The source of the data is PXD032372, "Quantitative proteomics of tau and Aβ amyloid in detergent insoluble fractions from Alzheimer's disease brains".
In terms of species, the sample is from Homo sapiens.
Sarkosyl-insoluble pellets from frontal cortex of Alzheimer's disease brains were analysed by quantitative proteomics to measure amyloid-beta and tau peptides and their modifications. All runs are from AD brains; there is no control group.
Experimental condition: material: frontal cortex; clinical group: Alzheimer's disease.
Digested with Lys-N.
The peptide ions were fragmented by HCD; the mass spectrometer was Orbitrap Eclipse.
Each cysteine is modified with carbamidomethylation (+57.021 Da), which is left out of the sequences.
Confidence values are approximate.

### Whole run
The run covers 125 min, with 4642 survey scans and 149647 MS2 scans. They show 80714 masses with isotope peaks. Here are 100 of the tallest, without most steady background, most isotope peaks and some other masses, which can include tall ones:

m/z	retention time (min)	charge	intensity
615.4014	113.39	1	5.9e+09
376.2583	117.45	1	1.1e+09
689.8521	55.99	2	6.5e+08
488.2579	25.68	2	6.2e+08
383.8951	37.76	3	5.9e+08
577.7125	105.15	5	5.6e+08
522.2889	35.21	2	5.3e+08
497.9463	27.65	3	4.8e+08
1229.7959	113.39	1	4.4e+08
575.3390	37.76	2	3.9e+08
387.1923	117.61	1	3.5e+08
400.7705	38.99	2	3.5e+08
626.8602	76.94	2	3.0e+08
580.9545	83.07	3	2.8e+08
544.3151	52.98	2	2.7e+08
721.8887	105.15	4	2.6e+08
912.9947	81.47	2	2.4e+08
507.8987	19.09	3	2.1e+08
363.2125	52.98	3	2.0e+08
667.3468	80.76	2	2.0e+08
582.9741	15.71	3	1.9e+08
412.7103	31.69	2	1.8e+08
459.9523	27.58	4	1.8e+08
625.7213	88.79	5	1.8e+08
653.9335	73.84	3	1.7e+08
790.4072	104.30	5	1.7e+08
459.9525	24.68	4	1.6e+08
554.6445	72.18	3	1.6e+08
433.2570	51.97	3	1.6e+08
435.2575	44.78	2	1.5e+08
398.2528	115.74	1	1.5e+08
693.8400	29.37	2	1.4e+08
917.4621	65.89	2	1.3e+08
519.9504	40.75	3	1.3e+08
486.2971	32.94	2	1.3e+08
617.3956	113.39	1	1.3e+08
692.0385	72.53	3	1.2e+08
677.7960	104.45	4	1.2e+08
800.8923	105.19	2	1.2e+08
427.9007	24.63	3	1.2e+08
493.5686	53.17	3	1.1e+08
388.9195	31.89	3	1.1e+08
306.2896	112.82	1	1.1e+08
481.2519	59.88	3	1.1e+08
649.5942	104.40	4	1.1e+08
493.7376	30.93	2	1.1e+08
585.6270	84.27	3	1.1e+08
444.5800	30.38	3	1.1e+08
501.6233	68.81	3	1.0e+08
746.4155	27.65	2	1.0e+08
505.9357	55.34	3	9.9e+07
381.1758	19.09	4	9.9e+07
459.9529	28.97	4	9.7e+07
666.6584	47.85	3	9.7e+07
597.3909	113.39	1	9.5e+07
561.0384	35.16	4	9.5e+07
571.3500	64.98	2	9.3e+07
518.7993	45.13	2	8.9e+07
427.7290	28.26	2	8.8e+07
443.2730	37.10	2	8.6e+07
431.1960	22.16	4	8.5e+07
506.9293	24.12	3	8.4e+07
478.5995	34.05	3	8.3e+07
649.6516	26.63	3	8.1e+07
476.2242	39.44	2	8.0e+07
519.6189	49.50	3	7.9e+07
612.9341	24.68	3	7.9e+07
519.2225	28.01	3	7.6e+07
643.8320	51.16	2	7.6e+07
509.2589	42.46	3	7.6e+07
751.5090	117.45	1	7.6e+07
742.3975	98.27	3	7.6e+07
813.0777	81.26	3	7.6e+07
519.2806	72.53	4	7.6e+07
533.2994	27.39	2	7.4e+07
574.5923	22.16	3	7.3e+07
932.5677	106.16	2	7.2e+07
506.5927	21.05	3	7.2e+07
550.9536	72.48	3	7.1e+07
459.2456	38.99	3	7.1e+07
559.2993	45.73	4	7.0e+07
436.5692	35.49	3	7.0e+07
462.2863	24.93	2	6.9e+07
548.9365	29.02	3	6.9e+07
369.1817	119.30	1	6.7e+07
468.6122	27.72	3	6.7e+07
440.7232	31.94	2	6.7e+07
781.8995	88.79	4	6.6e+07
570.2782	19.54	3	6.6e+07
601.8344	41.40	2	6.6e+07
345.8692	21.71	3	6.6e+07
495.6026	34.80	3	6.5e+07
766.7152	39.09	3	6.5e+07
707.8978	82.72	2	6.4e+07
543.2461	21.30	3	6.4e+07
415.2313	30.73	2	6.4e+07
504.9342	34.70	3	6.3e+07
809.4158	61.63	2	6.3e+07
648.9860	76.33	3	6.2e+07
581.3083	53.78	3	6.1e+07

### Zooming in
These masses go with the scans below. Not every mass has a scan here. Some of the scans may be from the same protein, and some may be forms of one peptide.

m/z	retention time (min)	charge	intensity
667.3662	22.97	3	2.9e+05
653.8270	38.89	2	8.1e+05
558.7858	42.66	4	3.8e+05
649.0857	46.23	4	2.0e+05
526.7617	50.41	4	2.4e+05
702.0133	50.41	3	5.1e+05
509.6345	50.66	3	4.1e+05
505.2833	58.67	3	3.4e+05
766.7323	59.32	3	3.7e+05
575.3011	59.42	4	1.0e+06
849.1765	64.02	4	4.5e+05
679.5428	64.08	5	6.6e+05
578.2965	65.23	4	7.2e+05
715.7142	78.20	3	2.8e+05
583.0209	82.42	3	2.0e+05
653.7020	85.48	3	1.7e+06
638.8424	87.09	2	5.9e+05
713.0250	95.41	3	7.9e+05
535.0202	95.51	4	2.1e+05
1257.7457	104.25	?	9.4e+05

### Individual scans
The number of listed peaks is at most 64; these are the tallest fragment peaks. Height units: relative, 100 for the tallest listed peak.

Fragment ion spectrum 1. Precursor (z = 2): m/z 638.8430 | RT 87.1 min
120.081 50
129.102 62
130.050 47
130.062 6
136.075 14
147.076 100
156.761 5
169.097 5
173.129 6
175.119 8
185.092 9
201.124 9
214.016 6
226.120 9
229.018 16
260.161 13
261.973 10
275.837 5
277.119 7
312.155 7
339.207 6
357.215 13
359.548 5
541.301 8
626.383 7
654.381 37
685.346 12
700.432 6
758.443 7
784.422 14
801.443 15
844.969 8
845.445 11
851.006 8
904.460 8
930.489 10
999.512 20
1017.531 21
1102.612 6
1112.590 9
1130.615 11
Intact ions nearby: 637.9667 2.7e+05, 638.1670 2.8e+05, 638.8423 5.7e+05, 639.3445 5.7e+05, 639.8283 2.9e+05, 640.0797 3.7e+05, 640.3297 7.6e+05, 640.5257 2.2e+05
Peptide call: KLDPSIFESLQ (0.99)
Interpreted peaks:
120.081 50 imm F
129.102 62 unknown
130.050 47 y(1)-NH3
130.062 6 unknown
136.075 14 unknown
147.076 100 y(1)
156.761 5 unknown
169.097 5 unknown
173.129 6 internal SI-CO
175.119 8 unknown
185.092 9 internal PS
201.124 9 internal SI
214.016 6 unknown
226.120 9 unknown
229.018 16 unknown
260.161 13 y(2)
261.973 10 unknown
275.837 5 unknown
277.119 7 internal FE
312.155 7 unknown
339.207 6 b(3)-H2O
357.215 13 b(3)
359.548 5 unknown
541.301 8 b(5)
626.383 7 unknown
654.381 37 b(6)
685.346 12 unknown
700.432 6 unknown
758.443 7 unknown
784.422 14 b(7)-NH3
801.443 15 b(7)
844.969 8 unknown
845.445 11 unknown
851.006 8 unknown
904.460 8 unknown
930.489 10 b(8)
999.512 20 b(9)-H2O
1017.531 21 b(9)
1102.612 6 a(10)
1112.590 9 b(10)-H2O
1130.615 11 b(10)

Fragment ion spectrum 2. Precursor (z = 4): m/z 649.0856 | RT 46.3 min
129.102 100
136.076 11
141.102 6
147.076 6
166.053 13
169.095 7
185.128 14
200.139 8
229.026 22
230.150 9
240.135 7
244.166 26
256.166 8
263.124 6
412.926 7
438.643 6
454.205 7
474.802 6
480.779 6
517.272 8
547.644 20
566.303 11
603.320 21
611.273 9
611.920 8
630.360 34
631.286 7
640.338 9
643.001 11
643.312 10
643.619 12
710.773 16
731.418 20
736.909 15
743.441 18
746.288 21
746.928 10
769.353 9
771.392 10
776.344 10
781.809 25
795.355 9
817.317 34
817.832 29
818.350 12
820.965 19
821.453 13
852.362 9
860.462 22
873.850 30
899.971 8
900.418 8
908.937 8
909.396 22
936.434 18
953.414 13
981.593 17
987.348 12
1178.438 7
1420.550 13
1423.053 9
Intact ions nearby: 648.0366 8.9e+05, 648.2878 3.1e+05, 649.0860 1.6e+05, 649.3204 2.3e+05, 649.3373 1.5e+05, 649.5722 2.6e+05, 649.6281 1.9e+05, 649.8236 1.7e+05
Peptide call: KSGSSSSSSGTPASQLYPQSRGLVPK (0.60); or another sequence or form (0.40)
Interpreted peaks:
129.102 100 y(1)-H2O
136.076 11 imm Y
141.102 6 unknown
147.076 6 unknown
166.053 13 unknown
169.095 7 unknown
185.128 14 unknown
200.139 8 unknown
229.026 22 unknown
230.150 9 unknown
240.135 7 unknown
244.166 26 y(2)
256.166 8 unknown
263.124 6 unknown
412.926 7 unknown
438.643 6 unknown
454.205 7 unknown
474.802 6 unknown
480.779 6 unknown
517.272 8 unknown
547.644 20 y(15)^3
566.303 11 unknown
603.320 21 unknown
611.273 9 unknown
611.920 8 unknown
630.360 34 unknown
631.286 7 unknown
640.338 9 unknown
643.001 11 unknown
643.312 10 unknown
643.619 12 unknown
710.773 16 unknown
731.418 20 unknown
736.909 15 y(13)^2
743.441 18 unknown
746.288 21 unknown
746.928 10 unknown
769.353 9 unknown
771.392 10 unknown
776.344 10 unknown
781.809 25 unknown
795.355 9 b(9)
817.317 34 unknown
817.832 29 unknown
818.350 12 unknown
820.965 19 y(15)^2
821.453 13 unknown
852.362 9 b(10)
860.462 22 unknown
873.850 30 unknown
899.971 8 unknown
900.418 8 unknown
908.937 8 unknown
909.396 22 unknown
936.434 18 unknown
953.414 13 b(11)
981.593 17 y(9)
987.348 12 unknown
1178.438 7 unknown
1420.550 13 unknown
1423.053 9 unknown

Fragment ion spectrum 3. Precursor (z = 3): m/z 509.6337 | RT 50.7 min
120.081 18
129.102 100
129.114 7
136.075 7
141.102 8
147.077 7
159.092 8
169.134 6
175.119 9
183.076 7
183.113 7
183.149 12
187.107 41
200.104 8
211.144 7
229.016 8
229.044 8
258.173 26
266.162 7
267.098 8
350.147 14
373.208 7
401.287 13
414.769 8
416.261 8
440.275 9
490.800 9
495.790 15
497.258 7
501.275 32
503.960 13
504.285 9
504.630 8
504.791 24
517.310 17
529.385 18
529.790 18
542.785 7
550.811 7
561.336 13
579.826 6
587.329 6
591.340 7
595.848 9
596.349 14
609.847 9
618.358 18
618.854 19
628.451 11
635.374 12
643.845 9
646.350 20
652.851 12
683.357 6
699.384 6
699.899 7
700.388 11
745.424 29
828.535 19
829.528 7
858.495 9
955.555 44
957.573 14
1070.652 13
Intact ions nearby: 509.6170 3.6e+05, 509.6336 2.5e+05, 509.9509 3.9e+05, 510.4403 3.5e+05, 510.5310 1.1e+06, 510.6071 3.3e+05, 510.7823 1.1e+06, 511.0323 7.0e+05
Peptide call: KEAQLEAEVKLLR (0.99)
Interpreted peaks:
120.081 18 unknown
129.102 100 unknown
129.114 7 imm R
136.075 7 unknown
141.102 8 unknown
147.077 7 unknown
159.092 8 unknown
169.134 6 unknown
175.119 9 y(1)
183.076 7 unknown
183.113 7 unknown
183.149 12 unknown
187.107 41 unknown
200.104 8 unknown
211.144 7 unknown
229.016 8 unknown
229.044 8 unknown
258.173 26 unknown
266.162 7 unknown
267.098 8 unknown
350.147 14 unknown
373.208 7 unknown
401.287 13 y(3)
414.769 8 y(7)^2
416.261 8 unknown
440.275 9 unknown
490.800 9 unknown
495.790 15 unknown
497.258 7 unknown
501.275 32 unknown
503.960 13 prec-NH3^3
504.285 9 unknown
504.630 8 unknown
504.791 24 unknown
517.310 17 unknown
529.385 18 y(4)
529.790 18 unknown
542.785 7 unknown
550.811 7 unknown
561.336 13 unknown
579.826 6 unknown
587.329 6 unknown
591.340 7 y(10)-NH3^2
595.848 9 unknown
596.349 14 unknown
609.847 9 unknown
618.358 18 unknown
618.854 19 unknown
628.451 11 y(5)
635.374 12 y(11)^2
643.845 9 unknown
646.350 20 unknown
652.851 12 unknown
683.357 6 unknown
699.384 6 unknown
699.899 7 y(12)^2
700.388 11 unknown
745.424 29 unknown
828.535 19 y(7)
829.528 7 unknown
858.495 9 unknown
955.555 44 unknown
957.573 14 y(8)
1070.652 13 y(9)
Likely co-fragmented peptide: KHLEINPDHPIVETLRQ (4+, m/z 510.53): y(1) 147.077, b(2) 266.162, y(3) 416.261, y(4) 517.310, y(5) 646.350, y(6) 745.424, y(8) 955.555

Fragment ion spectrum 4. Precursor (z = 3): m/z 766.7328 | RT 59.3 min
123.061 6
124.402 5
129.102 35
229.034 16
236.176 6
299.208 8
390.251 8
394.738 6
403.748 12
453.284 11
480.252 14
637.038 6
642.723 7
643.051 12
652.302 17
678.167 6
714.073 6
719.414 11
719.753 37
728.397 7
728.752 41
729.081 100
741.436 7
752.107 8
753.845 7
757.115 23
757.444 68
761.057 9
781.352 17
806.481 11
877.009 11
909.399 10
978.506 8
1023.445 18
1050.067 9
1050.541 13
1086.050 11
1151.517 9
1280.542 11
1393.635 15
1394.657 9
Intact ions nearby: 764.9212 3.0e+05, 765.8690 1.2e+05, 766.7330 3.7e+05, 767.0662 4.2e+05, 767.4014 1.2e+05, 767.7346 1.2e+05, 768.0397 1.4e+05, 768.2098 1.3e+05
Peptide call: KAVGLISHVLEQNQEGDAAYR (0.99)
Interpreted peaks:
123.061 6 unknown
124.402 5 unknown
129.102 35 unknown
229.034 16 unknown
236.176 6 unknown
299.208 8 b(3)
390.251 8 unknown
394.738 6 b(8)-H2O^2
403.748 12 b(8)^2
453.284 11 b(9)^2
480.252 14 y(4)
637.038 6 unknown
642.723 7 unknown
643.051 12 unknown
652.302 17 y(6)
678.167 6 unknown
714.073 6 unknown
719.414 11 unknown
719.753 37 unknown
728.397 7 unknown
728.752 41 unknown
729.081 100 unknown
741.436 7 unknown
752.107 8 unknown
753.845 7 unknown
757.115 23 unknown
757.444 68 unknown
761.057 9 prec-NH3^3
781.352 17 y(7)
806.481 11 b(8)
877.009 11 unknown
909.399 10 y(8)
978.506 8 unknown
1023.445 18 y(9)
1050.067 9 unknown
1050.541 13 unknown
1086.050 11 unknown
1151.517 9 y(10)
1280.542 11 y(11)
1393.635 15 y(12)
1394.657 9 unknown

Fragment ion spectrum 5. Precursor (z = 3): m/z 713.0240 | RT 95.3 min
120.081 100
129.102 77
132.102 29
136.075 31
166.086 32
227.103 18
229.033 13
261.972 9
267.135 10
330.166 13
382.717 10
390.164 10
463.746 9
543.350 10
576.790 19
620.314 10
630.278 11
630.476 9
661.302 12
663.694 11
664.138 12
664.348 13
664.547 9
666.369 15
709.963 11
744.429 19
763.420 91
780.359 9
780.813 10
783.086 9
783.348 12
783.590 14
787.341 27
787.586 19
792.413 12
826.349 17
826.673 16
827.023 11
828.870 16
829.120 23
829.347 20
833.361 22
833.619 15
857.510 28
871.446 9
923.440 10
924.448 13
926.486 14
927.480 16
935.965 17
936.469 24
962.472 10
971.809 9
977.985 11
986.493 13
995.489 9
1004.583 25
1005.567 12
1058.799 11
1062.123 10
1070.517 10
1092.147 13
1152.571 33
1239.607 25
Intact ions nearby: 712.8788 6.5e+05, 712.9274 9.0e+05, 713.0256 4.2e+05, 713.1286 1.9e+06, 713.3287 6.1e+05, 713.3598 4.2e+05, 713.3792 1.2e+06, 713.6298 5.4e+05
Peptide call: KKDFSSVFQFLREEETF (0.99)
Interpreted peaks:
120.081 100 imm F
129.102 77 b(2)^2
132.102 29 unknown
136.075 31 unknown
166.086 32 y(1)
227.103 18 unknown
229.033 13 unknown
261.972 9 unknown
267.135 10 y(2)
330.166 13 unknown
382.717 10 unknown
390.164 10 unknown
463.746 9 unknown
543.350 10 unknown
576.790 19 unknown
620.314 10 unknown
630.278 11 unknown
630.476 9 unknown
661.302 12 unknown
663.694 11 unknown
664.138 12 unknown
664.348 13 b(11)^2
664.547 9 unknown
666.369 15 unknown
709.963 11 unknown
744.429 19 unknown
763.420 91 unknown
780.359 9 unknown
780.813 10 unknown
783.086 9 unknown
783.348 12 unknown
783.590 14 unknown
787.341 27 unknown
787.586 19 unknown
792.413 12 b(7)
826.349 17 unknown
826.673 16 unknown
827.023 11 unknown
828.870 16 unknown
829.120 23 unknown
829.347 20 unknown
833.361 22 unknown
833.619 15 unknown
857.510 28 unknown
871.446 9 b(14)^2
923.440 10 y(7)
924.448 13 unknown
926.486 14 unknown
927.480 16 unknown
935.965 17 b(15)^2
936.469 24 b(15)^2 isotope
962.472 10 unknown
971.809 9 unknown
977.985 11 b(16)-NH3^2
986.493 13 b(16)^2
995.489 9 unknown
1004.583 25 unknown
1005.567 12 unknown
1058.799 11 unknown
1062.123 10 unknown
1070.517 10 y(8)
1092.147 13 unknown
1152.571 33 unknown
1239.607 25 unknown
Likely co-fragmented peptide: KSTLINSLFLTDLYSPEYPGPSHRI (4+, m/z 712.88): y(1) 132.102, b(5) 543.350, y(6) 666.369, y(7) 763.420, b(8) 857.510, y(8) 926.486, y(10) 1152.571, y(11) 1239.607

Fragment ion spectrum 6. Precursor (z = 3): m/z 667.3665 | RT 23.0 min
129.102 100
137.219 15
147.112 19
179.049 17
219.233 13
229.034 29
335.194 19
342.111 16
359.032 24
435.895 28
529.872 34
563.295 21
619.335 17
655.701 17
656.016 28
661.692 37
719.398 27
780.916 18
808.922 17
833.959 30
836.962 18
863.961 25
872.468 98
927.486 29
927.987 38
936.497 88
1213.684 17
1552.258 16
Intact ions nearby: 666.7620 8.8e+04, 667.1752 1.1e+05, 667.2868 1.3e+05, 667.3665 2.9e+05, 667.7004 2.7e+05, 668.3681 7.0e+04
Peptide call: KQAILAAQRRGEDVETSK (0.90)
Interpreted peaks:
129.102 100 y(1)-H2O
137.219 15 unknown
147.112 19 y(1)
179.049 17 unknown
219.233 13 unknown
229.034 29 unknown
335.194 19 y(3)
342.111 16 unknown
359.032 24 unknown
435.895 28 unknown
529.872 34 unknown
563.295 21 y(5)
619.335 17 unknown
655.701 17 unknown
656.016 28 unknown
661.692 37 prec-NH3^3
719.398 27 b(13)^2
780.916 18 unknown
808.922 17 unknown
833.959 30 unknown
836.962 18 y(15)^2
863.961 25 y(16)-NH3^2
872.468 98 y(16)^2
927.486 29 b(17)^2
927.987 38 y(17)-NH3^2
936.497 88 y(17)^2
1213.684 17 unknown
1552.258 16 unknown

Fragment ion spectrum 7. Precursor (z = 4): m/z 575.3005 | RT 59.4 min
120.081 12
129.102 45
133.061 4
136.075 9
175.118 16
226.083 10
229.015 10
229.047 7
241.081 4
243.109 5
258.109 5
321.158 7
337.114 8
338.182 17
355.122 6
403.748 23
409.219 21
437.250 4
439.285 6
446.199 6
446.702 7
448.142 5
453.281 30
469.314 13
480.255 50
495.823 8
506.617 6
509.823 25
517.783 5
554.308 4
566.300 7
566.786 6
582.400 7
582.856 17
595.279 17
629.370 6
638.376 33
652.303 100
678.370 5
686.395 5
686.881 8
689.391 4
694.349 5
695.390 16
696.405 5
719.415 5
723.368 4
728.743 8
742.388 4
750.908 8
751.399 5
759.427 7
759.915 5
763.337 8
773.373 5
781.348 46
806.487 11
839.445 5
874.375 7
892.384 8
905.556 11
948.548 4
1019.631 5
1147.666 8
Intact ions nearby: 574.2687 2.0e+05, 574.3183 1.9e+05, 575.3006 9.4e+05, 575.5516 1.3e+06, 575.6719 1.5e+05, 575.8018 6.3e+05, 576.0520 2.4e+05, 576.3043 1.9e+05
Same neutral mass as scan 4, at another charge and at about the same time. The peaks in common include scan 4's b(8), b(8)^2, b(9)^2, y(4), y(6) and y(7).
Peptide call: KAVGLISHVLEQNQEGDAAYR (0.99)
Interpreted peaks:
120.081 12 unknown
129.102 45 unknown
133.061 4 unknown
136.075 9 imm Y
175.118 16 y(1)
226.083 10 unknown
229.015 10 unknown
229.047 7 unknown
241.081 4 unknown
243.109 5 internal QN
258.109 5 internal EQ
321.158 7 y(2)-NH3
337.114 8 unknown
338.182 17 y(2)
355.122 6 unknown
403.748 23 b(8)^2
409.219 21 y(3)
437.250 4 internal ISHV
439.285 6 unknown
446.199 6 y(8)-H2O^2
446.702 7 y(8)-H2O^2 isotope
448.142 5 unknown
453.281 30 b(9)^2
469.314 13 b(5)
480.255 50 y(4)
495.823 8 unknown
506.617 6 b(14)^3
509.823 25 b(10)^2
517.783 5 unknown
554.308 4 unknown
566.300 7 unknown
566.786 6 unknown
582.400 7 b(6)
582.856 17 unknown
595.279 17 y(5)
629.370 6 b(12)-H2O^2
638.376 33 b(12)^2
652.303 100 y(6)
678.370 5 unknown
686.395 5 b(13)-H2O^2
686.881 8 b(13)-NH3^2
689.391 4 unknown
694.349 5 unknown
695.390 16 b(13)^2
696.405 5 unknown
719.415 5 unknown
723.368 4 unknown
728.743 8 unknown
742.388 4 unknown
750.908 8 b(14)-NH3^2
751.399 5 unknown
759.427 7 b(14)^2
759.915 5 unknown
763.337 8 y(7)-H2O
773.373 5 unknown
781.348 46 y(7)
806.487 11 b(8)
839.445 5 unknown
874.375 7 unknown
892.384 8 y(8)-NH3
905.556 11 b(9)
948.548 4 unknown
1019.631 5 unknown
1147.666 8 unknown

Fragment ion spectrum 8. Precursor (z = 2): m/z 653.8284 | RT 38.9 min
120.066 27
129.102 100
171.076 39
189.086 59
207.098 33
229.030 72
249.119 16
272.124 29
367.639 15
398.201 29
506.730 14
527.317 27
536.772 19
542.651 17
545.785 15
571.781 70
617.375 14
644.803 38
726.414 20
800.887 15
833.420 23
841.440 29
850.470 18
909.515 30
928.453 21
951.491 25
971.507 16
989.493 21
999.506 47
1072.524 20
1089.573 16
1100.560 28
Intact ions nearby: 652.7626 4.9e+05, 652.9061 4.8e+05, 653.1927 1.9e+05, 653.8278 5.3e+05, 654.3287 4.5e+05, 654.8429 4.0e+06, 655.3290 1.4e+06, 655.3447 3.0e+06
Peptide call: KDLGLAQDSATST (0.99)
Interpreted peaks:
120.066 27 y(1)
129.102 100 unknown
171.076 39 unknown
189.086 59 y(2)-H2O
207.098 33 y(2)
229.030 72 unknown
249.119 16 unknown
272.124 29 unknown
367.639 15 unknown
398.201 29 unknown
506.730 14 unknown
527.317 27 b(5)
536.772 19 unknown
542.651 17 unknown
545.785 15 unknown
571.781 70 unknown
617.375 14 unknown
644.803 38 unknown
726.414 20 b(7)
800.887 15 unknown
833.420 23 unknown
841.440 29 b(8)
850.470 18 unknown
909.515 30 unknown
928.453 21 unknown
951.491 25 unknown
971.507 16 unknown
989.493 21 unknown
999.506 47 b(10)
1072.524 20 unknown
1089.573 16 unknown
1100.560 28 b(11)

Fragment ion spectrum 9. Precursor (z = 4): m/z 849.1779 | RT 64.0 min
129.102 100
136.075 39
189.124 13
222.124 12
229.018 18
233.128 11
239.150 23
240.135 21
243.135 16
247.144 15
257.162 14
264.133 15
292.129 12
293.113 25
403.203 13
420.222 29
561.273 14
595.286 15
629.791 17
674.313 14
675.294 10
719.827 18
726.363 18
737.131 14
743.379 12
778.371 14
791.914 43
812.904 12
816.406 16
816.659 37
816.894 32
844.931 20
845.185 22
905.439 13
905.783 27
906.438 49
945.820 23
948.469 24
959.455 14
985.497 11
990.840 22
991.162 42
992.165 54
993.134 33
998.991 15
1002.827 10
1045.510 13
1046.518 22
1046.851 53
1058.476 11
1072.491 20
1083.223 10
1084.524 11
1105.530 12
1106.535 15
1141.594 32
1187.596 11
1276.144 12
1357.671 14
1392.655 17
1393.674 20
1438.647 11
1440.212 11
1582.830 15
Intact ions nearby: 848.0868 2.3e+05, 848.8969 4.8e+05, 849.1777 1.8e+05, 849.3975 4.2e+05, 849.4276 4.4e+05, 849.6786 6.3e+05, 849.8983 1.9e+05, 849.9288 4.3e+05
Peptide call: KQYPYNNLYLERGGDPSKEPERVVHYEI (0.90)
Interpreted peaks:
129.102 100 unknown
136.075 39 imm Y
189.124 13 unknown
222.124 12 unknown
229.018 18 unknown
233.128 11 unknown
239.150 23 b(2)-H2O
240.135 21 b(2)-NH3
243.135 16 y(2)-H2O
247.144 15 unknown
257.162 14 b(2)
264.133 15 unknown
292.129 12 unknown
293.113 25 unknown
403.203 13 b(3)-NH3
420.222 29 b(3)
561.273 14 y(4)
595.286 15 unknown
629.791 17 unknown
674.313 14 unknown
675.294 10 unknown
719.827 18 unknown
726.363 18 unknown
737.131 14 unknown
743.379 12 y(12)^2
778.371 14 unknown
791.914 43 b(12)^2
812.904 12 unknown
816.406 16 unknown
816.659 37 unknown
816.894 32 unknown
844.931 20 prec-NH3^4
845.185 22 prec-NH3^4 isotope
905.439 13 y(23)^3
905.783 27 unknown
906.438 49 b(15)^2
945.820 23 unknown
948.469 24 unknown
959.455 14 unknown
985.497 11 unknown
990.840 22 b(25)^3
991.162 42 unknown
992.165 54 y(25)^3
993.134 33 unknown
998.991 15 unknown
1002.827 10 unknown
1045.510 13 unknown
1046.518 22 y(26)^3
1046.851 53 y(26)^3 isotope
1058.476 11 unknown
1072.491 20 unknown
1083.223 10 unknown
1084.524 11 unknown
1105.530 12 unknown
1106.535 15 unknown
1141.594 32 y(9)
1187.596 11 unknown
1276.144 12 unknown
1357.671 14 y(23)^2
1392.655 17 unknown
1393.674 20 unknown
1438.647 11 unknown
1440.212 11 unknown
1582.830 15 b(12)

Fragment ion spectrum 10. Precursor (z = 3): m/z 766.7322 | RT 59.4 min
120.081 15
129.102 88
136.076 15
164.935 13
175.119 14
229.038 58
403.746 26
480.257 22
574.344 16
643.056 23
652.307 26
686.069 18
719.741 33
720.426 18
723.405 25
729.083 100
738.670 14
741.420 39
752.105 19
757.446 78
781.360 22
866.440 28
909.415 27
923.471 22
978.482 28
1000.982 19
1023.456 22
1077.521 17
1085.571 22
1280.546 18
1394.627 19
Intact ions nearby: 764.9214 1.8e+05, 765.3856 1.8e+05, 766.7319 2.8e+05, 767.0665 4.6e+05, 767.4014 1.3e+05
Same precursor as scan 4 and at about the same time. The peaks in common include scan 4's b(8)^2, y(4), y(6), y(7), y(8), y(9) and y(11).
Peptide call: KAVGLISHVLEQNQEGDAAYR (0.90)
Interpreted peaks:
120.081 15 unknown
129.102 88 unknown
136.076 15 imm Y
164.935 13 unknown
175.119 14 y(1)
229.038 58 unknown
403.746 26 b(8)^2
480.257 22 y(4)
574.344 16 b(11)^2
643.056 23 unknown
652.307 26 y(6)
686.069 18 unknown
719.741 33 unknown
720.426 18 unknown
723.405 25 unknown
729.083 100 unknown
738.670 14 unknown
741.420 39 unknown
752.105 19 unknown
757.446 78 unknown
781.360 22 y(7)
866.440 28 unknown
909.415 27 y(8)
923.471 22 unknown
978.482 28 unknown
1000.982 19 unknown
1023.456 22 y(9)
1077.521 17 unknown
1085.571 22 unknown
1280.546 18 y(11)
1394.627 19 unknown

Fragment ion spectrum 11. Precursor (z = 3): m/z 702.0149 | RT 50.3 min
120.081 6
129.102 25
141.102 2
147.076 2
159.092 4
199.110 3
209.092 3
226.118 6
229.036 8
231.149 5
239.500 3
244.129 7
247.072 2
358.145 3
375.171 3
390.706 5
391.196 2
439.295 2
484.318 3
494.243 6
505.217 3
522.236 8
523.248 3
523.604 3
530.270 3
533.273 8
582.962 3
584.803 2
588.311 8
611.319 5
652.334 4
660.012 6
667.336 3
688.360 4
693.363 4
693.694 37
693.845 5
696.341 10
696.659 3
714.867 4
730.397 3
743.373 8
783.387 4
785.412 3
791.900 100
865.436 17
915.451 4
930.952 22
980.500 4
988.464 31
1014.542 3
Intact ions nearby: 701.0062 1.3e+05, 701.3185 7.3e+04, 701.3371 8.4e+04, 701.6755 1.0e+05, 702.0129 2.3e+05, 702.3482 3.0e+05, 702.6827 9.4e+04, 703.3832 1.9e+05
Peptide call: KDMFPGPYPRTPEERAAAA (0.99)
Interpreted peaks:
120.081 6 imm F
129.102 25 unknown
141.102 2 unknown
147.076 2 unknown
159.092 4 unknown
199.110 3 unknown
209.092 3 unknown
226.118 6 b(2)-H2O
229.036 8 unknown
231.149 5 unknown
239.500 3 unknown
244.129 7 b(2)
247.072 2 internal DM
358.145 3 b(3)-NH3
375.171 3 b(3)
390.706 5 unknown
391.196 2 unknown
439.295 2 unknown
484.318 3 unknown
494.243 6 a(4)
505.217 3 b(4)-NH3
522.236 8 b(4)
523.248 3 unknown
523.604 3 unknown
530.270 3 unknown
533.273 8 unknown
582.962 3 unknown
584.803 2 y(11)^2
588.311 8 y(6)
611.319 5 unknown
652.334 4 unknown
660.012 6 unknown
667.336 3 unknown
688.360 4 unknown
693.363 4 unknown
693.694 37 unknown
693.845 5 unknown
696.341 10 prec-NH3^3
696.659 3 unknown
714.867 4 y(13)^2
730.397 3 unknown
743.373 8 y(14)^2
783.387 4 y(15)-NH3^2
785.412 3 unknown
791.900 100 y(15)^2
865.436 17 y(16)^2
915.451 4 y(9)
930.952 22 y(17)^2
980.500 4 unknown
988.464 31 y(18)^2
1014.542 3 unknown

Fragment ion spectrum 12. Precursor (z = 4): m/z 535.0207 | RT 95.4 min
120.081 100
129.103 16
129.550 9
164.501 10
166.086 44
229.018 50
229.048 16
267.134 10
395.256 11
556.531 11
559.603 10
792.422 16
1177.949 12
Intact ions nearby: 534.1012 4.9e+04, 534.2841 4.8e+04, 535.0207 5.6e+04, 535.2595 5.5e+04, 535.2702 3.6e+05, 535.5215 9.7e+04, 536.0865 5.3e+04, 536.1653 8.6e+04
Same neutral mass as scan 5, at another charge and at about the same time. Recurring here: scan 5's b(2)^2, b(7), y(1) and y(2).
Peptide call: KKDFSSVFQFLREEETF (0.90)
Interpreted peaks:
120.081 100 imm F
129.103 16 b(2)^2
129.550 9 unknown
164.501 10 unknown
166.086 44 y(1)
229.018 50 unknown
229.048 16 unknown
267.134 10 y(2)
395.256 11 unknown
556.531 11 unknown
559.603 10 unknown
792.422 16 b(7)
1177.949 12 unknown

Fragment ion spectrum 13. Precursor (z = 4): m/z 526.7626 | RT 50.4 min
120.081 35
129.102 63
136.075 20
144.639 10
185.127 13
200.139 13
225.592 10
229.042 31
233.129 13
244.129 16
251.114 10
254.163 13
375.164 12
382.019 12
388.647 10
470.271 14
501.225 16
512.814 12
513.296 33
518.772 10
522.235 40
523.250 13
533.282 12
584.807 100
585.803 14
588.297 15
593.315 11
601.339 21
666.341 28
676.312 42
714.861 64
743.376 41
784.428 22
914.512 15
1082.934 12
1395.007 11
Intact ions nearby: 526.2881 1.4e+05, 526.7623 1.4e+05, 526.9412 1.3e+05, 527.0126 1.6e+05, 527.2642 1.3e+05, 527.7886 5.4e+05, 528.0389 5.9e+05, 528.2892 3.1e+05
Same neutral mass as scan 11, in a different charge state and at about the same time. The peaks in common include scan 11's b(2), b(3), b(4), y(11)^2, y(13)^2 and y(14)^2.
Peptide call: KDMFPGPYPRTPEERAAAA (0.90)
Interpreted peaks:
120.081 35 imm F
129.102 63 unknown
136.075 20 imm Y
144.639 10 unknown
185.127 13 unknown
200.139 13 unknown
225.592 10 unknown
229.042 31 unknown
233.129 13 unknown
244.129 16 b(2)
251.114 10 unknown
254.163 13 internal PR
375.164 12 b(3)
382.019 12 unknown
388.647 10 unknown
470.271 14 unknown
501.225 16 unknown
512.814 12 unknown
513.296 33 unknown
518.772 10 unknown
522.235 40 b(4)
523.250 13 unknown
533.282 12 unknown
584.807 100 y(11)^2
585.803 14 unknown
588.297 15 unknown
593.315 11 unknown
601.339 21 unknown
666.341 28 y(12)^2
676.312 42 b(6)
714.861 64 y(13)^2
743.376 41 y(14)^2
784.428 22 unknown
914.512 15 unknown
1082.934 12 unknown
1395.007 11 unknown

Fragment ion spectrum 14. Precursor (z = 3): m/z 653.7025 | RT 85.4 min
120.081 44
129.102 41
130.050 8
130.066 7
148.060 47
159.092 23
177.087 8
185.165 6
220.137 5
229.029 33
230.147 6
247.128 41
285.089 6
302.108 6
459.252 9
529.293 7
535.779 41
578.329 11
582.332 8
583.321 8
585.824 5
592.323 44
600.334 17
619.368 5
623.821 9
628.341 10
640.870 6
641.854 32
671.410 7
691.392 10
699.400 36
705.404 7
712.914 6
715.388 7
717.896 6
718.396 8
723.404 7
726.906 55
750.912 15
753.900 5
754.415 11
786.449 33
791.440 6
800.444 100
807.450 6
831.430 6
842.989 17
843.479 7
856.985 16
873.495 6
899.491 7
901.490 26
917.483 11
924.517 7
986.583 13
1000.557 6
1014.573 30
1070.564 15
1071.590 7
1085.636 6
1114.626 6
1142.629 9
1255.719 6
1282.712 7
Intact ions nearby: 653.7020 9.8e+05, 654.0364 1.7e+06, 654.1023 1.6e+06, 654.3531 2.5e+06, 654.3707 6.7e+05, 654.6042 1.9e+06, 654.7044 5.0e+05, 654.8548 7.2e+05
Peptide call: KTDLAAVPASRGITAFIVE (0.99)
Interpreted peaks:
120.081 44 imm F
129.102 41 unknown
130.050 8 y(1)-H2O
130.066 7 unknown
148.060 47 y(1)
159.092 23 unknown
177.087 8 unknown
185.165 6 unknown
220.137 5 unknown
229.029 33 unknown
230.147 6 b(2)
247.128 41 y(2)
285.089 6 unknown
302.108 6 unknown
459.252 9 unknown
529.293 7 b(5)
535.779 41 unknown
578.329 11 unknown
582.332 8 y(11)^2
583.321 8 unknown
585.824 5 unknown
592.323 44 unknown
600.334 17 b(6)
619.368 5 unknown
623.821 9 unknown
628.341 10 unknown
640.870 6 b(13)^2
641.854 32 unknown
671.410 7 a(7)
691.392 10 b(14)^2
699.400 36 b(7)
705.404 7 unknown
712.914 6 unknown
715.388 7 unknown
717.896 6 b(15)-H2O^2
718.396 8 b(15)-NH3^2
723.404 7 unknown
726.906 55 b(15)^2
750.912 15 unknown
753.900 5 unknown
754.415 11 unknown
786.449 33 unknown
791.440 6 b(16)-H2O^2
800.444 100 b(16)^2
807.450 6 unknown
831.430 6 unknown
842.989 17 unknown
843.479 7 unknown
856.985 16 b(17)^2
873.495 6 unknown
899.491 7 unknown
901.490 26 unknown
917.483 11 unknown
924.517 7 unknown
986.583 13 unknown
1000.557 6 unknown
1014.573 30 unknown
1070.564 15 unknown
1071.590 7 unknown
1085.636 6 unknown
1114.626 6 unknown
1142.629 9 unknown
1255.719 6 unknown
1282.712 7 unknown

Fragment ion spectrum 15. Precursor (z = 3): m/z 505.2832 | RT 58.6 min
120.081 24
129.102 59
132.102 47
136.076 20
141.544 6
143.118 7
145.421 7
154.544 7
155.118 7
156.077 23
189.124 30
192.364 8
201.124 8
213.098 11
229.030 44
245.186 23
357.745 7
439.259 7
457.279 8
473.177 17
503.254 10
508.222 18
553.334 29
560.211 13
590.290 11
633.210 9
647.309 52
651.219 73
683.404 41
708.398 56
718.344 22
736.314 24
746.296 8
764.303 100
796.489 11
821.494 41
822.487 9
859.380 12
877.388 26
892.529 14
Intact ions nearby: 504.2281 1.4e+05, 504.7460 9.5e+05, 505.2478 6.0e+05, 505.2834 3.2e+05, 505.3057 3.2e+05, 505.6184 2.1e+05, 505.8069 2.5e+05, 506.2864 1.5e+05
Peptide call: KLNLVDLAGSERQA (0.90)
Interpreted peaks:
120.081 24 unknown
129.102 59 unknown
132.102 47 unknown
136.076 20 unknown
141.544 6 unknown
143.118 7 unknown
145.421 7 unknown
154.544 7 unknown
155.118 7 unknown
156.077 23 unknown
189.124 30 unknown
192.364 8 unknown
201.124 8 unknown
213.098 11 unknown
229.030 44 unknown
245.186 23 unknown
357.745 7 unknown
439.259 7 unknown
457.279 8 unknown
473.177 17 unknown
503.254 10 y(4)
508.222 18 unknown
553.334 29 unknown
560.211 13 unknown
590.290 11 y(5)
633.210 9 unknown
647.309 52 y(6)
651.219 73 unknown
683.404 41 b(6)
708.398 56 unknown
718.344 22 y(7)
736.314 24 unknown
746.296 8 unknown
764.303 100 unknown
796.489 11 b(7)
821.494 41 unknown
822.487 9 unknown
859.380 12 unknown
877.388 26 unknown
892.529 14 unknown

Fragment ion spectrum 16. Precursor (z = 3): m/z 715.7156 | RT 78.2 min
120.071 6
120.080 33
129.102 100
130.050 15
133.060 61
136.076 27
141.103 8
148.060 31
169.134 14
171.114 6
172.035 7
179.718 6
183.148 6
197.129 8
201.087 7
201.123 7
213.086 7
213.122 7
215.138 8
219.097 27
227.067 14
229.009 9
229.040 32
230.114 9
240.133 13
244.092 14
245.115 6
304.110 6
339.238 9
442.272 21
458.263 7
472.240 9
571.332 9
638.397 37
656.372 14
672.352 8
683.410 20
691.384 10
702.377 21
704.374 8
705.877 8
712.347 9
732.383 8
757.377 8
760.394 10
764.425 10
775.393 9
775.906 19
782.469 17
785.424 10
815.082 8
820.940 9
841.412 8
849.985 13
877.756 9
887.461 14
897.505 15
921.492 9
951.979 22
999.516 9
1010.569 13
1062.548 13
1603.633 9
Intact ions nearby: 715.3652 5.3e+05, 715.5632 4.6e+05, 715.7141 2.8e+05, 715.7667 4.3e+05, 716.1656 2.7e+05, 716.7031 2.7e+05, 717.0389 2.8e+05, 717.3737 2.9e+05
Peptide call: KLEAQLVDLKSELTETQAE (0.90)
Interpreted peaks:
120.071 6 unknown
120.080 33 unknown
129.102 100 unknown
130.050 15 y(1)-H2O
133.060 61 unknown
136.076 27 unknown
141.103 8 unknown
148.060 31 y(1)
169.134 14 unknown
171.114 6 unknown
172.035 7 unknown
179.718 6 unknown
183.148 6 unknown
197.129 8 unknown
201.087 7 y(2)-H2O
201.123 7 unknown
213.086 7 unknown
213.122 7 b(4)-NH3^2
215.138 8 unknown
219.097 27 y(2)
227.067 14 unknown
229.009 9 unknown
229.040 32 unknown
230.114 9 unknown
240.133 13 unknown
244.092 14 unknown
245.115 6 unknown
304.110 6 unknown
339.238 9 unknown
442.272 21 b(4)
458.263 7 unknown
472.240 9 unknown
571.332 9 unknown
638.397 37 unknown
656.372 14 unknown
672.352 8 unknown
683.410 20 b(6)
691.384 10 unknown
702.377 21 unknown
704.374 8 unknown
705.877 8 unknown
712.347 9 unknown
732.383 8 unknown
757.377 8 unknown
760.394 10 unknown
764.425 10 unknown
775.393 9 unknown
775.906 19 unknown
782.469 17 b(7)
785.424 10 unknown
815.082 8 unknown
820.940 9 unknown
841.412 8 unknown
849.985 13 unknown
877.756 9 unknown
887.461 14 unknown
897.505 15 b(8)
921.492 9 unknown
951.979 22 unknown
999.516 9 unknown
1010.569 13 b(9)
1062.548 13 unknown
1603.633 9 unknown

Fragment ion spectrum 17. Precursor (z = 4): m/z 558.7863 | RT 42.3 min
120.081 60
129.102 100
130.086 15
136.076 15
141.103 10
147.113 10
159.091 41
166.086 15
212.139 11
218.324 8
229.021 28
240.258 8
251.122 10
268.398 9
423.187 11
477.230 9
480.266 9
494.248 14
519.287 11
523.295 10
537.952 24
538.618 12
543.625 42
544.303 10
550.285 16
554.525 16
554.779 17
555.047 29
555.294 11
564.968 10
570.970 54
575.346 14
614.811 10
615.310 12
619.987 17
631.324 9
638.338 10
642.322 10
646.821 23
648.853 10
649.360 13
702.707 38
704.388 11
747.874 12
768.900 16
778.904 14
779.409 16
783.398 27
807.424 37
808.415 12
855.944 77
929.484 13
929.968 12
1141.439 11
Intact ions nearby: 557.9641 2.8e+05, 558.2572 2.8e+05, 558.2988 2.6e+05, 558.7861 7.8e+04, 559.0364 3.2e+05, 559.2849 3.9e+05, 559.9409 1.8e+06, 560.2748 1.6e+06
Compared with scan 11, this peptide measures about 128.09 Da heavier. Shifted by that mass, divided by the ion's charge: that scan's y(11)^2 to 648.853 (y(12)^2 here), y(14)^2 to 807.424 (y(15)^2 here), y(15)^2 to 855.944 (y(16)^2 here), y(16)^2 to 929.484 (y(17)^2 here).
Peptide call: KDMFPGPYPRTPEERAAAAK (0.90)
Interpreted peaks:
120.081 60 imm F
129.102 100 y(1)-H2O
130.086 15 y(1)-NH3
136.076 15 imm Y
141.103 10 unknown
147.113 10 y(1)
159.091 41 unknown
166.086 15 unknown
212.139 11 unknown
218.324 8 unknown
229.021 28 unknown
240.258 8 unknown
251.122 10 unknown
268.398 9 unknown
423.187 11 unknown
477.230 9 unknown
480.266 9 unknown
494.248 14 unknown
519.287 11 unknown
523.295 10 unknown
537.952 24 unknown
538.618 12 y(15)^3
543.625 42 unknown
544.303 10 unknown
550.285 16 unknown
554.525 16 prec-NH3^4
554.779 17 prec-NH3^4 isotope
555.047 29 unknown
555.294 11 unknown
564.968 10 unknown
570.970 54 y(16)^3
575.346 14 unknown
614.811 10 unknown
615.310 12 unknown
619.987 17 y(17)^3
631.324 9 unknown
638.338 10 unknown
642.322 10 unknown
646.821 23 unknown
648.853 10 y(12)^2
649.360 13 y(12)^2 isotope
702.707 38 unknown
704.388 11 unknown
747.874 12 unknown
768.900 16 unknown
778.904 14 unknown
779.409 16 unknown
783.398 27 unknown
807.424 37 y(15)^2
808.415 12 unknown
855.944 77 y(16)^2
929.484 13 y(17)^2
929.968 12 unknown
1141.439 11 unknown

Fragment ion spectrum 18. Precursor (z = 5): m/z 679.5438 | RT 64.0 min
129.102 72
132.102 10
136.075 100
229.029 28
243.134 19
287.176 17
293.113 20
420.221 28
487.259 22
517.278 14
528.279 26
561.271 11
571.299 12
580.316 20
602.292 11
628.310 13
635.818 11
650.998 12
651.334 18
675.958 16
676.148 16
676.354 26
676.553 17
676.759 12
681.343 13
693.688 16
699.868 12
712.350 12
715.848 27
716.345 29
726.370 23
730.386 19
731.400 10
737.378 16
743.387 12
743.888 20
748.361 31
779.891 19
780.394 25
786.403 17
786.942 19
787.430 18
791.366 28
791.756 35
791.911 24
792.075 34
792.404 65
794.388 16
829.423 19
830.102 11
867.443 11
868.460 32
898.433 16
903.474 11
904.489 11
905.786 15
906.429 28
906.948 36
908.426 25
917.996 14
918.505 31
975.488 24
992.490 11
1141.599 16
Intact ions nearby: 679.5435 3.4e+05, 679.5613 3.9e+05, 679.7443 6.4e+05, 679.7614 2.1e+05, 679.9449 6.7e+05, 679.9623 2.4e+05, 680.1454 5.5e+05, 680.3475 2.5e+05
The same neutral mass as scan 9, at another charge and at about the same time. Recurring here: scan 9's b(3), b(12)^2, b(15)^2, y(4), y(9) and y(12)^2.
Peptide call: KQYPYNNLYLERGGDPSKEPERVVHYEI (0.90)
Interpreted peaks:
129.102 72 unknown
132.102 10 y(1)
136.075 100 imm Y
229.029 28 unknown
243.134 19 y(2)-H2O
287.176 17 unknown
293.113 20 unknown
420.221 28 b(3)
487.259 22 unknown
517.278 14 b(4)
528.279 26 b(12)^3
561.271 11 y(4)
571.299 12 y(9)^2
580.316 20 unknown
602.292 11 internal PYNNL
628.310 13 y(26)^5
635.818 11 y(10)^2
650.998 12 unknown
651.334 18 unknown
675.958 16 unknown
676.148 16 prec-NH3^5
676.354 26 prec-NH3^5 isotope
676.553 17 prec-NH3^5 2nd isotope
676.759 12 prec-NH3^5 3rd isotope
681.343 13 unknown
693.688 16 unknown
699.868 12 y(11)^2
712.350 12 unknown
715.848 27 unknown
716.345 29 unknown
726.370 23 unknown
730.386 19 unknown
731.400 10 unknown
737.378 16 y(19)^3
743.387 12 y(12)^2
743.888 20 y(12)^2 isotope
748.361 31 unknown
779.891 19 unknown
780.394 25 unknown
786.403 17 unknown
786.942 19 unknown
787.430 18 unknown
791.366 28 unknown
791.756 35 unknown
791.911 24 b(12)^2
792.075 34 unknown
792.404 65 unknown
794.388 16 b(6)
829.423 19 y(21)^3
830.102 11 unknown
867.443 11 y(22)^3
868.460 32 unknown
898.433 16 unknown
903.474 11 unknown
904.489 11 unknown
905.786 15 unknown
906.429 28 b(15)^2
906.948 36 unknown
908.426 25 b(7)
917.996 14 unknown
918.505 31 unknown
975.488 24 y(17)-H2O^2
992.490 11 unknown
1141.599 16 y(9)

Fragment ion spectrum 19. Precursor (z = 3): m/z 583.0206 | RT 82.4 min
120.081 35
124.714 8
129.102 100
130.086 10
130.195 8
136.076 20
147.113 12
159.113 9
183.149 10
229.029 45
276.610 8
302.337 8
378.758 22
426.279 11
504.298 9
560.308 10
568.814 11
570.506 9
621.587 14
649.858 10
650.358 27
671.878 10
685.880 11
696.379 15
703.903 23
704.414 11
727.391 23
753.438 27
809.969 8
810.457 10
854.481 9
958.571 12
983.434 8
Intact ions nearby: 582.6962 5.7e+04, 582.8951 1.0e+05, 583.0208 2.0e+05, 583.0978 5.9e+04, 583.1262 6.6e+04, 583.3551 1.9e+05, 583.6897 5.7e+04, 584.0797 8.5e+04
Peptide call: KLVSFTLSDLRAVGLK (0.90)
Interpreted peaks:
120.081 35 imm F
124.714 8 unknown
129.102 100 y(1)-H2O
130.086 10 y(1)-NH3
130.195 8 unknown
136.076 20 unknown
147.113 12 y(1)
159.113 9 y(3)^2
183.149 10 unknown
229.029 45 unknown
276.610 8 unknown
302.337 8 unknown
378.758 22 y(7)^2
426.279 11 unknown
504.298 9 unknown
560.308 10 unknown
568.814 11 unknown
570.506 9 unknown
621.587 14 unknown
649.858 10 unknown
650.358 27 unknown
671.878 10 unknown
685.880 11 unknown
696.379 15 unknown
703.903 23 y(13)^2
704.414 11 unknown
727.391 23 unknown
753.438 27 y(14)^2
809.969 8 y(15)^2
810.457 10 unknown
854.481 9 unknown
958.571 12 y(9)
983.434 8 unknown

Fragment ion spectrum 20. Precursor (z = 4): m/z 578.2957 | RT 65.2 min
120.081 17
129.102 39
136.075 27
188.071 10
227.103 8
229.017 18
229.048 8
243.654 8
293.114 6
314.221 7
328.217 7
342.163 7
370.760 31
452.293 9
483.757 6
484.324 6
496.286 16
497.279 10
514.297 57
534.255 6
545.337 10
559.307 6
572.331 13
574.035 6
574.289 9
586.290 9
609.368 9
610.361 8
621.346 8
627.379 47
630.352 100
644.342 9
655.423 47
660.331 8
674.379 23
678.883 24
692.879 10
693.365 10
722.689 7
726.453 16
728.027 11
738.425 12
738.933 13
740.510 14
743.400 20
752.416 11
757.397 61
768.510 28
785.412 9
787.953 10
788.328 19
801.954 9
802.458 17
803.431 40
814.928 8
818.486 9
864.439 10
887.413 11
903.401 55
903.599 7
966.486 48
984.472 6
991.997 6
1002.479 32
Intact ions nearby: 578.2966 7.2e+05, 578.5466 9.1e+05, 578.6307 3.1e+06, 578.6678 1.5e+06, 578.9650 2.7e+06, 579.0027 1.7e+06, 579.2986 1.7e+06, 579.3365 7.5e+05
Peptide call: KAQEIDRSNEFKNLREFW (0.60); or another sequence or form (0.40)
Interpreted peaks:
120.081 17 imm F
129.102 39 unknown
136.075 27 unknown
188.071 10 unknown
227.103 8 unknown
229.017 18 unknown
229.048 8 unknown
243.654 8 unknown
293.114 6 unknown
314.221 7 unknown
328.217 7 unknown
342.163 7 unknown
370.760 31 unknown
452.293 9 unknown
483.757 6 unknown
484.324 6 unknown
496.286 16 unknown
497.279 10 unknown
514.297 57 unknown
534.255 6 unknown
545.337 10 unknown
559.307 6 unknown
572.331 13 unknown
574.035 6 prec-NH3^4
574.289 9 prec-NH3^4 isotope
586.290 9 b(10)^2
609.368 9 unknown
610.361 8 unknown
621.346 8 unknown
627.379 47 unknown
630.352 100 unknown
644.342 9 unknown
655.423 47 unknown
660.331 8 unknown
674.379 23 unknown
678.883 24 unknown
692.879 10 unknown
693.365 10 unknown
722.689 7 unknown
726.453 16 unknown
728.027 11 y(17)^3
738.425 12 unknown
738.933 13 unknown
740.510 14 unknown
743.400 20 unknown
752.416 11 unknown
757.397 61 unknown
768.510 28 unknown
785.412 9 unknown
787.953 10 unknown
788.328 19 unknown
801.954 9 unknown
802.458 17 unknown
803.431 40 unknown
814.928 8 unknown
818.486 9 unknown
864.439 10 y(6)
887.413 11 unknown
903.401 55 unknown
903.599 7 unknown
966.486 48 unknown
984.472 6 unknown
991.997 6 y(15)^2
1002.479 32 unknown
Likely co-fragmented peptide: KRISGLIYEETRGVL (3+, m/z 578.67): y(5) 545.337, b(6) 655.423, y(6) 674.379, b(7) 768.510, y(7) 803.431, y(8) 966.486

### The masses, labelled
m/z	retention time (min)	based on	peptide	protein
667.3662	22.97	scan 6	KQAILAAQRRGEDVETSK	EDF1
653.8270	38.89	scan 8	KDLGLAQDSATST	HIBADH
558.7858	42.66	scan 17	KDMFPGPYPRTPEERAAAAK	NDUFB8
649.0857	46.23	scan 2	KSGSSSSSSGTPASQLYPQSRGLVPK (uncertain)	KIF3B, if the peptide is right
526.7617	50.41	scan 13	KDMFPGPYPRTPEERAAAA	NDUFB8
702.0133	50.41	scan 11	KDMFPGPYPRTPEERAAAA	NDUFB8
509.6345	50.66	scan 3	KEAQLEAEVKLLR	GOPC
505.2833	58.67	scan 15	KLNLVDLAGSERQA	KIF3B
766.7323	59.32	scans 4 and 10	KAVGLISHVLEQNQEGDAAYR	AUH
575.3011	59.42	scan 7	KAVGLISHVLEQNQEGDAAYR	AUH
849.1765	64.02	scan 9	KQYPYNNLYLERGGDPSKEPERVVHYEI	NDUFB8
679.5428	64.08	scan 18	KQYPYNNLYLERGGDPSKEPERVVHYEI	NDUFB8
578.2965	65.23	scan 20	KAQEIDRSNEFKNLREFW (uncertain)	IVD, if the peptide is right
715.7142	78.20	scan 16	KLEAQLVDLKSELTETQAE	GOPC
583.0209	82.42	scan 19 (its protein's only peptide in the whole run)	KLVSFTLSDLRAVGLK	HECW2 (rests on one peptide)
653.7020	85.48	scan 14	KTDLAAVPASRGITAFIVE	IVD
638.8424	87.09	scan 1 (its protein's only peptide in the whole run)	KLDPSIFESLQ	RUVBL1 (rests on one peptide)
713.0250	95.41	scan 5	KKDFSSVFQFLREEETF	HIBADH
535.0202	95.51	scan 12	KKDFSSVFQFLREEETF	HIBADH
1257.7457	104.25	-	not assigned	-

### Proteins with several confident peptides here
- Scans 3 and 16: 2 peptides of Golgi-associated PDZ and coiled-coil motif-containing protein (GOPC, Q9HD26). These scans cover residues 93-111 and 171-183 of its 462 residues.
- Scans 5, 8 and 12: 2 peptides of 3-hydroxyisobutyrate dehydrogenase, mitochondrial (HIBADH, P31937). These scans cover residues 284-296 and 320-336 of its 336 residues.
- Scans 9, 11, 13, 17 and 18: 3 peptides of NADH dehydrogenase [ubiquinone] 1 beta subcomplex subunit 8, mitochondrial (NDUFB8, O95169). These scans cover residues 34-53 and 159-186 of its 186 residues.